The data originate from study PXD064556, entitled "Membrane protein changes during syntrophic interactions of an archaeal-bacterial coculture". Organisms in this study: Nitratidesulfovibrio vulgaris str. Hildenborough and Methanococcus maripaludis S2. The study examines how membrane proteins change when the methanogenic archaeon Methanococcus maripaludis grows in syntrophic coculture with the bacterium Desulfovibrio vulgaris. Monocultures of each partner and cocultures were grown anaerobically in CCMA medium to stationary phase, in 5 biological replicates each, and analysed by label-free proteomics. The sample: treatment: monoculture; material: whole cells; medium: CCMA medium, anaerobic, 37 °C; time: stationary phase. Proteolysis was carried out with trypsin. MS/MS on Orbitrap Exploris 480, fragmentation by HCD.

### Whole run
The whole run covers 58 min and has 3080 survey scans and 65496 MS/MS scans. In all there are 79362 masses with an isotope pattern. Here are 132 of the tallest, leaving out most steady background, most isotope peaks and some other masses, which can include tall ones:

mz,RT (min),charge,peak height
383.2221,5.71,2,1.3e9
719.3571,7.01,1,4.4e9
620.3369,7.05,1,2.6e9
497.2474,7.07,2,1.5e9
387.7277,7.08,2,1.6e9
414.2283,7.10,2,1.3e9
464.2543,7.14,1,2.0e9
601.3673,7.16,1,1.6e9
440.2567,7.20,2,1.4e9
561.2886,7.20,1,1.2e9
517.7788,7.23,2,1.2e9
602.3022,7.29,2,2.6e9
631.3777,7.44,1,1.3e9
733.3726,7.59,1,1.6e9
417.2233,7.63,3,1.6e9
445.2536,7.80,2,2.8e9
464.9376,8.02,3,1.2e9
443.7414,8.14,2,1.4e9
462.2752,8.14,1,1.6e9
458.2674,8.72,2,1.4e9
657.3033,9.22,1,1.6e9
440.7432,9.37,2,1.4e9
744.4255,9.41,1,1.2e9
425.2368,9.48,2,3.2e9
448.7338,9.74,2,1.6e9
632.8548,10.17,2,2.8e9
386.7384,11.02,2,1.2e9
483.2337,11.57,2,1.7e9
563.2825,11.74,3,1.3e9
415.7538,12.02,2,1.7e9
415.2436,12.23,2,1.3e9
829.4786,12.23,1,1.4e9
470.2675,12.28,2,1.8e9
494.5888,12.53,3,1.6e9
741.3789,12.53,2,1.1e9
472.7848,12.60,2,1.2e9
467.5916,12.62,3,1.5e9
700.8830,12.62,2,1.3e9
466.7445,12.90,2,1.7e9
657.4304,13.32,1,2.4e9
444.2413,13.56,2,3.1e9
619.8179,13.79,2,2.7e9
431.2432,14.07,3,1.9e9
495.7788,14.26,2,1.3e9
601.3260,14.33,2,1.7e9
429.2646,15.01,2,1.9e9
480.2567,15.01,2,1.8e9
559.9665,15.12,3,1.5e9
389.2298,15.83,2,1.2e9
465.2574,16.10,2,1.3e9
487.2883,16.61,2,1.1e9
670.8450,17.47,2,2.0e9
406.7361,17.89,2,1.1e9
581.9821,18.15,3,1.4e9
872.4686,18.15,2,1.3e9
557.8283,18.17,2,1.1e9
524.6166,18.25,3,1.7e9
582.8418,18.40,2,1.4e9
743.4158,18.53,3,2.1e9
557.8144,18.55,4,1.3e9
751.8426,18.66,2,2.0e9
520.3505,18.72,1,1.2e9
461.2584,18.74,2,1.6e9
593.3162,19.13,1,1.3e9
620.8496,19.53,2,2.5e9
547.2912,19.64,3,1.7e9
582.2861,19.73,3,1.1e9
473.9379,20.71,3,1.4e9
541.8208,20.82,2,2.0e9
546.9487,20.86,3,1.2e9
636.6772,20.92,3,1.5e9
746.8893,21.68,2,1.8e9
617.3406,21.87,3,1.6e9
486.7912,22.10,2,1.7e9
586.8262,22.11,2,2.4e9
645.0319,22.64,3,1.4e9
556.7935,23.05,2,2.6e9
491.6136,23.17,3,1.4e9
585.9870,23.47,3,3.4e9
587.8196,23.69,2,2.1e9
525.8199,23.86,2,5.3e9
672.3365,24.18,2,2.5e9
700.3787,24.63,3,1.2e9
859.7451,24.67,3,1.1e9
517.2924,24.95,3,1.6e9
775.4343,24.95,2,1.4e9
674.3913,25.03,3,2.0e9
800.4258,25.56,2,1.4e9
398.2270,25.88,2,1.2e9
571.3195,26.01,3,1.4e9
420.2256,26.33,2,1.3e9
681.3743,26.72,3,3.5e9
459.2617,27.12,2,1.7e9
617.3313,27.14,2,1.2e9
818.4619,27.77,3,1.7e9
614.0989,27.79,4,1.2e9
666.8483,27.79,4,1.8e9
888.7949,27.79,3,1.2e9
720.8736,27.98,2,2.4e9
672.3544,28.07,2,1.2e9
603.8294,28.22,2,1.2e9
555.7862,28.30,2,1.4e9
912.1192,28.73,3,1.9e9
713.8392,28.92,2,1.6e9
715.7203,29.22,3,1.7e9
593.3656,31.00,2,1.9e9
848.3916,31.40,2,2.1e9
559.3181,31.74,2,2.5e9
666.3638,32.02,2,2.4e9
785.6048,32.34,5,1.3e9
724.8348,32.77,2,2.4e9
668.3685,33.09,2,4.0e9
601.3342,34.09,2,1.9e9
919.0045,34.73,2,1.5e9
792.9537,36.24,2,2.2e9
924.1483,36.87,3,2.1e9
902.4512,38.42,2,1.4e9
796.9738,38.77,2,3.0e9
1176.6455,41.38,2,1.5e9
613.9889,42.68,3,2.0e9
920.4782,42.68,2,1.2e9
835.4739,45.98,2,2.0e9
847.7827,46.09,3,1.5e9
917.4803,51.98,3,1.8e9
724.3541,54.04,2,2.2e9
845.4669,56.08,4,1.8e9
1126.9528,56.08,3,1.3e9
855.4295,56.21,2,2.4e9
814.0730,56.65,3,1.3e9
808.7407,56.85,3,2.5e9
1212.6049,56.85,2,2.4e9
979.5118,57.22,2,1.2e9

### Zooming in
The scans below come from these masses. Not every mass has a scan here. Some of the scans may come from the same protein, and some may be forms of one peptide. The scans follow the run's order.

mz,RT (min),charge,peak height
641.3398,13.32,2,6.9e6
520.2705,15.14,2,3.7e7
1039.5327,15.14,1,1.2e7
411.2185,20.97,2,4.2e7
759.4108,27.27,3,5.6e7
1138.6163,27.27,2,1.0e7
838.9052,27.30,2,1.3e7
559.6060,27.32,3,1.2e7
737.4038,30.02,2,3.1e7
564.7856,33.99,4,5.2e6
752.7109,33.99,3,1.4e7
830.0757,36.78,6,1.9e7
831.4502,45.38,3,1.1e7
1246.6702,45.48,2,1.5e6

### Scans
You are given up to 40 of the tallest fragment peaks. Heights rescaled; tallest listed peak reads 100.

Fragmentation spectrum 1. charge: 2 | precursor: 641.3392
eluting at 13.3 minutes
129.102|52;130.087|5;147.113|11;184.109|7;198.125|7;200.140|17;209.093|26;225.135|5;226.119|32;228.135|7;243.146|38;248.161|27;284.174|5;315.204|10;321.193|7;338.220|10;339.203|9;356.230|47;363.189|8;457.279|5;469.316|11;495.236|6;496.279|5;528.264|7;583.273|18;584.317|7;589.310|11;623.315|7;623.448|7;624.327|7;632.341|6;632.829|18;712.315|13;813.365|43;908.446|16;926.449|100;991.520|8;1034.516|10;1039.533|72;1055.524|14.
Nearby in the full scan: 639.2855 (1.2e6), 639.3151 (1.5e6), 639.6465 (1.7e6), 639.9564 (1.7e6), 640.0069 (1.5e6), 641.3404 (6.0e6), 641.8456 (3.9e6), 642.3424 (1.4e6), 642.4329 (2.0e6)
Annotated peaks:
129.102: y1-H2O
130.087: y1-NH3
147.113: y1
225.135: b2-H2O
226.119: b2-NH3
243.146: b2
248.161: y2
338.220: b3-H2O
339.203: b3-NH3
356.230: b3
363.189: y3
469.316: b4
583.273: y5
584.317: y10 2+
632.341: parent-H2O 2+
632.829: parent-NH3 2+
712.315: y6
813.365: y7
908.446: y8-H2O
926.449: y8
1034.516: b9
1039.533: y9
Likeliest peptide: NKILTEGYDTK, probability 0.99
From: Ribulose-phosphate 3-epimerase (rpe, Q6LY77)

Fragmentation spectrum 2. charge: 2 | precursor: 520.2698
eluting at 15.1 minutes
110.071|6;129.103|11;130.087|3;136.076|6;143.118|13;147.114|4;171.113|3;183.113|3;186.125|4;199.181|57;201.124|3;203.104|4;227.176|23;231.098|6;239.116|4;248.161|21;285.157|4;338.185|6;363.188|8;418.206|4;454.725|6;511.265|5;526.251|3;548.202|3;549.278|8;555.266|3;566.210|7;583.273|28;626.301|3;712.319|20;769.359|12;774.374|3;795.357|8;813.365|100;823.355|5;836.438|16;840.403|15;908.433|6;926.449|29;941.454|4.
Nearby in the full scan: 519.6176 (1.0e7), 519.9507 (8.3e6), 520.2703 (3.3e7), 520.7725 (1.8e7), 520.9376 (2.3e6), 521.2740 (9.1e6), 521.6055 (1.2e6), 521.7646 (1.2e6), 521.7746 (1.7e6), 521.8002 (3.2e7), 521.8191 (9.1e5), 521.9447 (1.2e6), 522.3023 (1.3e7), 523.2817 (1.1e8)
Against scan 1, this peptide measures about 242.14 Da lighter. Recurring here: that scan's y1, y2, y3, y5, y6, y7 and y8. Moved by the same mass: that scan's b4 to 227.176 (b2 here).
Annotated peaks:
129.103: y1-H2O
130.087: y1-NH3
136.076: Y immonium
147.114: y1
199.181: a2
203.104: int(TE-CO)
227.176: b2
231.098: int(TE)
248.161: y2
363.188: y3
454.725: y8-H2O 2+
511.265: parent-H2O 2+
526.251: y4
583.273: y5
712.319: y6
774.374: b7-H2O
795.357: y7-H2O
813.365: y7
908.433: y8-H2O
926.449: y8
Likeliest peptide: ILTEGYDTK, probability 0.99
From: Ribulose-phosphate 3-epimerase (rpe, Q6LY77)
Likely co-fragmented peptide: GINVTHVPIAHGEGR, 3+, precursor 519.62. Ions: b2 171.113, b3 285.157, y4 418.206, y5 555.266, y6 626.301, y8 836.438

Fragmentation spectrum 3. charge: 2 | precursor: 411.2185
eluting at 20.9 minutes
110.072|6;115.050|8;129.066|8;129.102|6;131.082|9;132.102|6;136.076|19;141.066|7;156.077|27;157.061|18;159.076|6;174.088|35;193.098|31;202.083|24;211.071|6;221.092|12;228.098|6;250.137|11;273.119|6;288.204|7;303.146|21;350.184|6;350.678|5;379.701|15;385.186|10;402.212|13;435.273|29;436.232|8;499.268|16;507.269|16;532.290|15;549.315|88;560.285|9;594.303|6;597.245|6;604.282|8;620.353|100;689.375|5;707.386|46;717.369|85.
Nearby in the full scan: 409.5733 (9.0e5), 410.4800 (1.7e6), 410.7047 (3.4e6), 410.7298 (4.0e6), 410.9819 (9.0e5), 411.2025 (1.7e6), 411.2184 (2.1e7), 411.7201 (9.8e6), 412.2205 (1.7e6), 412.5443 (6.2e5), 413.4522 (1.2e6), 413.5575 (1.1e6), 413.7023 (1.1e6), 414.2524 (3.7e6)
Annotated peaks:
131.082: int(SA-CO)
132.102: y1
141.066: int(SA-H2O)
159.076: int(SA)
174.088: a2
202.083: b2
273.119: b3
288.204: y2
402.212: parent-H2O 2+
435.273: y3
532.290: y4-NH3
549.315: y4
620.353: y5
689.375: y6-H2O
707.386: y6
Likeliest peptide: NSANFRI, probability 0.99
From: Ribulose-phosphate 3-epimerase (rpe, Q6LY77)

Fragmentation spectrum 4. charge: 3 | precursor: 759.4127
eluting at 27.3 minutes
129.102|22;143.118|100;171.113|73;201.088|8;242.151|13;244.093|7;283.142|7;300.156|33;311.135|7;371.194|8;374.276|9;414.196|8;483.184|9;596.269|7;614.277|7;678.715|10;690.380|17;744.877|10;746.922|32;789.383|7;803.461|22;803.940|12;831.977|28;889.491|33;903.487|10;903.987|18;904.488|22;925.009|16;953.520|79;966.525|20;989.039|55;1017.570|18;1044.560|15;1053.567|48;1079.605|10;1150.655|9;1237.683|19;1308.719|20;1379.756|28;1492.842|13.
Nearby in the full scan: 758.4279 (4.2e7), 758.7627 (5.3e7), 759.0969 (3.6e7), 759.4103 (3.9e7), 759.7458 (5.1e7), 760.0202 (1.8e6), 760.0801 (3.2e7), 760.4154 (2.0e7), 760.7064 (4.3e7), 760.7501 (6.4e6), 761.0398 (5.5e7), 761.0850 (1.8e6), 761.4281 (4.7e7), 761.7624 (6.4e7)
Annotated peaks:
129.102: y1-H2O
143.118: a2
171.113: b2
201.088: int(EA)
244.093: int(GAD)
300.156: b3
371.194: b4
374.276: y3
596.269: b7-H2O
614.277: b7
690.380: y13 2+
746.922: y14 2+
803.461: y7
831.977: y16 2+
889.491: y17 2+
925.009: y18 2+
953.520: y19 2+
966.525: y8
989.039: y20 2+
1044.560: y21-H2O 2+
1053.567: y21 2+
1079.605: y9
1150.655: y10
1237.683: y11
1308.719: y12
1379.756: y13
1492.842: y14
Likeliest peptide: AVEAGADGLIAASAIYGKEDVKK, probability 0.99
From: Ribulose-phosphate 3-epimerase (rpe, Q6LY77)

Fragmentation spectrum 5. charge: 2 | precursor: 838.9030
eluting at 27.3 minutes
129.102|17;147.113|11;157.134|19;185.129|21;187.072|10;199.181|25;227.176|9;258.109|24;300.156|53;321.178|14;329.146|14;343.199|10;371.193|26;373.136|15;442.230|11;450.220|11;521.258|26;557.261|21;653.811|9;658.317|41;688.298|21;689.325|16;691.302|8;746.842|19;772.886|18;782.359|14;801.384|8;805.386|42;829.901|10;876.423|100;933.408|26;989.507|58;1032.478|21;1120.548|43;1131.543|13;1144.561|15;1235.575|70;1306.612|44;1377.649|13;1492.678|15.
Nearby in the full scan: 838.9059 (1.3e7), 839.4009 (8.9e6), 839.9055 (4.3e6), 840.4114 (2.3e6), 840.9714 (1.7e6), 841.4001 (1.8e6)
Annotated peaks:
129.102: y1-H2O
147.113: y1
157.134: a2
185.129: b2
187.072: int(AD)
258.109: int(ADA)
300.156: b3
321.178: y3
329.146: int(ADAA)
343.199: a4
371.193: b4
373.136: int(DAAD)
442.230: b5
450.220: y4
521.258: y5
557.261: b6
653.811: y12 2+
658.317: y6
688.298: b7
689.325: y13 2+
746.842: y14 2+
782.359: y15 2+
801.384: b8
805.386: y7
829.901: parent-H2O 2+
876.423: y8
989.507: y9
1120.548: y10
1235.575: y11
1306.612: y12
1377.649: y13
1492.678: y14
Likeliest peptide: LADAADMIAFHAESSK, probability 0.99
From: Ribulose-phosphate 3-epimerase (rpe, Q6LY77)

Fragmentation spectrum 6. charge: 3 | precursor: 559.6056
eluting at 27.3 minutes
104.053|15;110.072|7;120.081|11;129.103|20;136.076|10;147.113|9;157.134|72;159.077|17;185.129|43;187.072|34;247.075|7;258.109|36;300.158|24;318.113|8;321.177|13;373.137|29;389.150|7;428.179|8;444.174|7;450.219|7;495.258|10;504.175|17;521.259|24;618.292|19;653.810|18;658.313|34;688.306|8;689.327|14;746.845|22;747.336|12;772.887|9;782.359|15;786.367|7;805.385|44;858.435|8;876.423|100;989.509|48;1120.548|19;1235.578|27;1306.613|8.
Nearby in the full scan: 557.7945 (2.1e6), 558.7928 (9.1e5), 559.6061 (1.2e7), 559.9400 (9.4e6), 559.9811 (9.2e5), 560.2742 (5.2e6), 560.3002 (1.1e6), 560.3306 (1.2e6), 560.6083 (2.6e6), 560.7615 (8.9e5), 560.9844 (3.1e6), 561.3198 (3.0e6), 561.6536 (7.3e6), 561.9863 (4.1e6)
The same neutral mass as scan 5, at another charge and at about the same time. Recurring here: scan 5's y9, y10, y11, y12, y12 2+, y13 2+, y14 2+ and y15 2+.
Annotated peaks:
104.053: M immonium
110.072: H immonium
120.081: F immonium
129.103: y1-H2O
147.113: y1
157.134: a2
159.077: int(AD-CO)
185.129: b2
187.072: int(AD)
247.075: int(DM)
258.109: int(ADA)
300.158: b3
318.113: int(ADM)
321.177: y3
373.137: int(DAAD)
389.150: int(AADM)
450.219: y4
495.258: y9 2+
521.259: y5
618.292: y11 2+
653.810: y12 2+
658.313: y6
688.306: b7
689.327: y13 2+
746.845: y14 2+
782.359: y15 2+
805.385: y7
876.423: y8
989.509: y9
1120.548: y10
1235.578: y11
1306.613: y12
Likeliest peptide: LADAADMIAFHAESSK, probability 0.99
From: Ribulose-phosphate 3-epimerase (rpe, Q6LY77)

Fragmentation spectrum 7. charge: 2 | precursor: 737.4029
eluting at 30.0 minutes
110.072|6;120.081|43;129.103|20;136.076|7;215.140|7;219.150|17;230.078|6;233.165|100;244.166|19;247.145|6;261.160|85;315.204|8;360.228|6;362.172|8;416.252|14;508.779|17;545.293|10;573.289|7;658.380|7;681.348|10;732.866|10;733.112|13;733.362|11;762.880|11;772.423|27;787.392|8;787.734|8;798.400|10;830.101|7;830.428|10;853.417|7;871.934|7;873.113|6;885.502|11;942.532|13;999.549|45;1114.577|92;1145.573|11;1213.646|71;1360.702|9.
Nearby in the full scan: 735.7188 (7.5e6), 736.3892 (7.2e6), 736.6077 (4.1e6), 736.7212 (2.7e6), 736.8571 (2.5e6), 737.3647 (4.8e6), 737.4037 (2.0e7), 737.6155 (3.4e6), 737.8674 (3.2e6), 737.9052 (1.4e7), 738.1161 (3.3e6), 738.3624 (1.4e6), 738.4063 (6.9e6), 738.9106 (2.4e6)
Annotated peaks:
120.081: F immonium
129.103: y1-H2O
219.150: int(FV-CO)
230.078: int(DGG)
233.165: a2
244.166: y2
247.145: int(FV)
261.160: b2
315.204: y3
360.228: b3
362.172: int(FVD)
416.252: y4
545.293: y5
658.380: y6
772.423: y7
885.502: y8
942.532: y9
999.549: y10
1114.577: y11
1213.646: y12
1360.702: y13
Likeliest peptide: IFVDGGINLETAPK, probability 0.99
From: Ribulose-phosphate 3-epimerase (rpe, Q6LY77)

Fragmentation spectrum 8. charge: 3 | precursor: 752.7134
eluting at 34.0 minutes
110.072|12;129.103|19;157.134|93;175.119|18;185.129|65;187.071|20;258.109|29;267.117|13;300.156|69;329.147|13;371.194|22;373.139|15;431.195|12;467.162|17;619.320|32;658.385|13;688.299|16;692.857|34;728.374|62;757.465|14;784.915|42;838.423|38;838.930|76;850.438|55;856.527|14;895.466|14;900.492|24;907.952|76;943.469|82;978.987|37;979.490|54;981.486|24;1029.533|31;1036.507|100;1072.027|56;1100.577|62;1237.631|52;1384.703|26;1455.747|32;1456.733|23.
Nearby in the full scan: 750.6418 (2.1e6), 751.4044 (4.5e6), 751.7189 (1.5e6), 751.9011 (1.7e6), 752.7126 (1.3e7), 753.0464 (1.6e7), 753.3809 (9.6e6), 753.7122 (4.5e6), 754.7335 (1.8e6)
Compared with scan 6, this peptide measures about 579.32 Da heavier. The peaks in common include that scan's b2, b3 and b7. Moved by the same mass: scan 6's y3 to 900.492 (y7 here), y4 to 1029.533 (y8 here), y5 to 1100.577 (y9 here), y6 to 1237.631 (y10 here), y7 to 1384.703 (y11 here).
Annotated peaks:
110.072: H immonium
157.134: a2
175.119: y1
185.129: b2
187.071: int(AD)
258.109: int(ADA)
300.156: b3
329.147: int(ADAA)
371.194: b4
373.139: int(DAAD)
431.195: int(ADMI)
619.320: y10 2+
688.299: b7
692.857: y11 2+
728.374: y12 2+
784.915: y13 2+
850.438: y14 2+
900.492: y7
907.952: y15 2+
943.469: y16 2+
978.987: y17 2+
979.490: y17 2+ iso1
1029.533: y8
1036.507: y18 2+
1072.027: y19 2+
1100.577: y9
1237.631: y10
1384.703: y11
1455.747: y12
Likeliest peptide: LADAADMIAFHAESSKYLFR, probability 0.99
From: Ribulose-phosphate 3-epimerase (rpe, Q6LY77)

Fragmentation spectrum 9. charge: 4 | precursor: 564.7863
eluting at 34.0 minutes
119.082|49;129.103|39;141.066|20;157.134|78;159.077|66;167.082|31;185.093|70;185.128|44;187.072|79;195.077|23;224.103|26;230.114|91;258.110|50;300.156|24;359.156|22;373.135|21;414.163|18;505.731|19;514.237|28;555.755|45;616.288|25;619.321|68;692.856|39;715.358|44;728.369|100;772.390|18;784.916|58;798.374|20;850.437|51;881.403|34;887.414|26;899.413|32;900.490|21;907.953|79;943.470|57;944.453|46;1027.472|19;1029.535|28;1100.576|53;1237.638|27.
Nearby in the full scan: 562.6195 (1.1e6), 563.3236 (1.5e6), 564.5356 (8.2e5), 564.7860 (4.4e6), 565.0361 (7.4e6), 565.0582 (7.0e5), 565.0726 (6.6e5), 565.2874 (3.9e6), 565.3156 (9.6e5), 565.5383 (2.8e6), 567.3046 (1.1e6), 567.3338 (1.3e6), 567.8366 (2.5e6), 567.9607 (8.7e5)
The same neutral mass as scan 8, at another charge and at about the same time. Shared peaks include scan 8's y10, y10 2+, y11 2+, y12 2+, y13 2+, y14 2+, y15 2+ and y16 2+.
Annotated peaks:
157.134: a2
159.077: int(AD-CO)
185.128: b2
187.072: int(AD)
258.110: int(ADA)
300.156: b3
373.135: int(DAAD)
619.321: y10 2+
692.856: y11 2+
728.369: y12 2+
784.916: y13 2+
850.437: y14 2+
900.490: y7
907.953: y15 2+
943.470: y16 2+
1029.535: y8
1100.576: y9
1237.638: y10
Likeliest peptide: LADAADMIAFHAESSKYLFR, probability 0.99
From: Ribulose-phosphate 3-epimerase (rpe, Q6LY77)

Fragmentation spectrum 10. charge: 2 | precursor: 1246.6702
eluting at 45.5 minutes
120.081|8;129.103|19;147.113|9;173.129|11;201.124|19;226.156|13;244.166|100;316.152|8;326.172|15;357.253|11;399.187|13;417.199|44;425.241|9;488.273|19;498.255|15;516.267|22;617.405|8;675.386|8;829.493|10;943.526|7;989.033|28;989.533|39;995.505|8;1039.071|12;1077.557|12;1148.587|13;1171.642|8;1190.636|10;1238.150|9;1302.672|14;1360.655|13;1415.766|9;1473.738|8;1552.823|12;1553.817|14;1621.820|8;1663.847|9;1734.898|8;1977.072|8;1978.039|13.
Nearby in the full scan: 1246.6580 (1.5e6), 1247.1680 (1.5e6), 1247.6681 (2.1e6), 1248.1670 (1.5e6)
Annotated peaks:
120.081: F immonium
129.103: y1-H2O
147.113: y1
173.129: a2
201.124: b2
226.156: y2-H2O
244.166: y2
316.152: int(TDV)
326.172: int(PID)
357.253: y3
399.187: b4-H2O
417.199: b4
425.241: int(DVPI)
488.273: a5
498.255: b5-H2O
516.267: b5
617.405: y5
675.386: int(PIDVHL)
829.493: y7
943.526: y8
989.033: y17 2+
989.533: y17 2+ iso1
1077.557: b10
1171.642: y10
1190.636: b11
1238.150: parent-NH3 2+
1302.672: y11
1415.766: y12
1552.823: y13
1553.817: y13 iso1
1663.847: b15
1977.072: y17
Likeliest peptide: SITDVPIDVHLMVENPDLFIPK, probability 0.99
From: Ribulose-phosphate 3-epimerase (rpe, Q6LY77)

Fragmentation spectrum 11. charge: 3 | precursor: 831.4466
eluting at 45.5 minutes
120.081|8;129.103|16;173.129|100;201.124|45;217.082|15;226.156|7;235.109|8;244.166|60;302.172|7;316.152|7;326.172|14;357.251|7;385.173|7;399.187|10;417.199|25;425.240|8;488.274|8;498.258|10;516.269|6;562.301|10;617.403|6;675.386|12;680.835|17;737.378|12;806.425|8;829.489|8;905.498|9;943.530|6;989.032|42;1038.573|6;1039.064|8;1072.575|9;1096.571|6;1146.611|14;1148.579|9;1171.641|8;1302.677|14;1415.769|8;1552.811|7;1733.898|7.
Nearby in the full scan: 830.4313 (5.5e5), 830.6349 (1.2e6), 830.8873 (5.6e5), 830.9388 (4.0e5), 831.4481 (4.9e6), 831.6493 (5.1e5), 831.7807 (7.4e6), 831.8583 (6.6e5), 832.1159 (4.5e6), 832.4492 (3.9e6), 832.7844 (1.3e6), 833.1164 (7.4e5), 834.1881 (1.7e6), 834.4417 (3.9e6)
Same neutral mass as scan 10, at another charge and at about the same time. The peaks in common include scan 10's y5, y7, y8, y10, y11, y12, y13 and y17 2+.
Annotated peaks:
120.081: F immonium
129.103: y1-H2O
173.129: a2
201.124: b2
217.082: int(TD)
226.156: y2-H2O
244.166: y2
302.172: b3
316.152: int(TDV)
326.172: int(PID)
357.251: y3
399.187: b4-H2O
417.199: b4
425.240: int(DVPI)
488.274: a5
498.258: b5-H2O
516.269: b5
562.301: int(PIDVH)
617.403: y5
675.386: int(PIDVHL)
829.489: y7
943.530: y8
989.032: y17 2+
1038.573: y18 2+
1072.575: y9
1146.611: y20 2+
1171.641: y10
1302.677: y11
1415.769: y12
1552.811: y13
Likeliest peptide: SITDVPIDVHLMVENPDLFIPK, probability 0.99
From: Ribulose-phosphate 3-epimerase (rpe, Q6LY77)

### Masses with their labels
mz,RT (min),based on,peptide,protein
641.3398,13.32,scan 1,NKILTEGYDTK,rpe
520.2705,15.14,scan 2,ILTEGYDTK,rpe
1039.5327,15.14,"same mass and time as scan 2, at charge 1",ILTEGYDTK,rpe
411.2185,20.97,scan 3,NSANFRI,rpe
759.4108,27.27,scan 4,AVEAGADGLIAASAIYGKEDVKK,rpe
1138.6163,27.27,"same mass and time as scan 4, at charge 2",AVEAGADGLIAASAIYGKEDVKK,rpe
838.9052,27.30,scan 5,LADAADMIAFHAESSK,rpe
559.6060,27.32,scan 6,LADAADMIAFHAESSK,rpe
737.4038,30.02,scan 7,IFVDGGINLETAPK,rpe
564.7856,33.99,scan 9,LADAADMIAFHAESSKYLFR,rpe
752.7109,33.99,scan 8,LADAADMIAFHAESSKYLFR,rpe
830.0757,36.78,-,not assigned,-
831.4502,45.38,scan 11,SITDVPIDVHLMVENPDLFIPK,rpe
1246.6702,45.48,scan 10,SITDVPIDVHLMVENPDLFIPK,rpe

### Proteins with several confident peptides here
- Scans 1, 2, 3, 4, 5, 6, 7, 8, 9, 10 and 11: 8 peptides of Ribulose-phosphate 3-epimerase (rpe, Q6LY77). These scans cover residues 56-97, 159-206 and 213-219 of its 219 residues.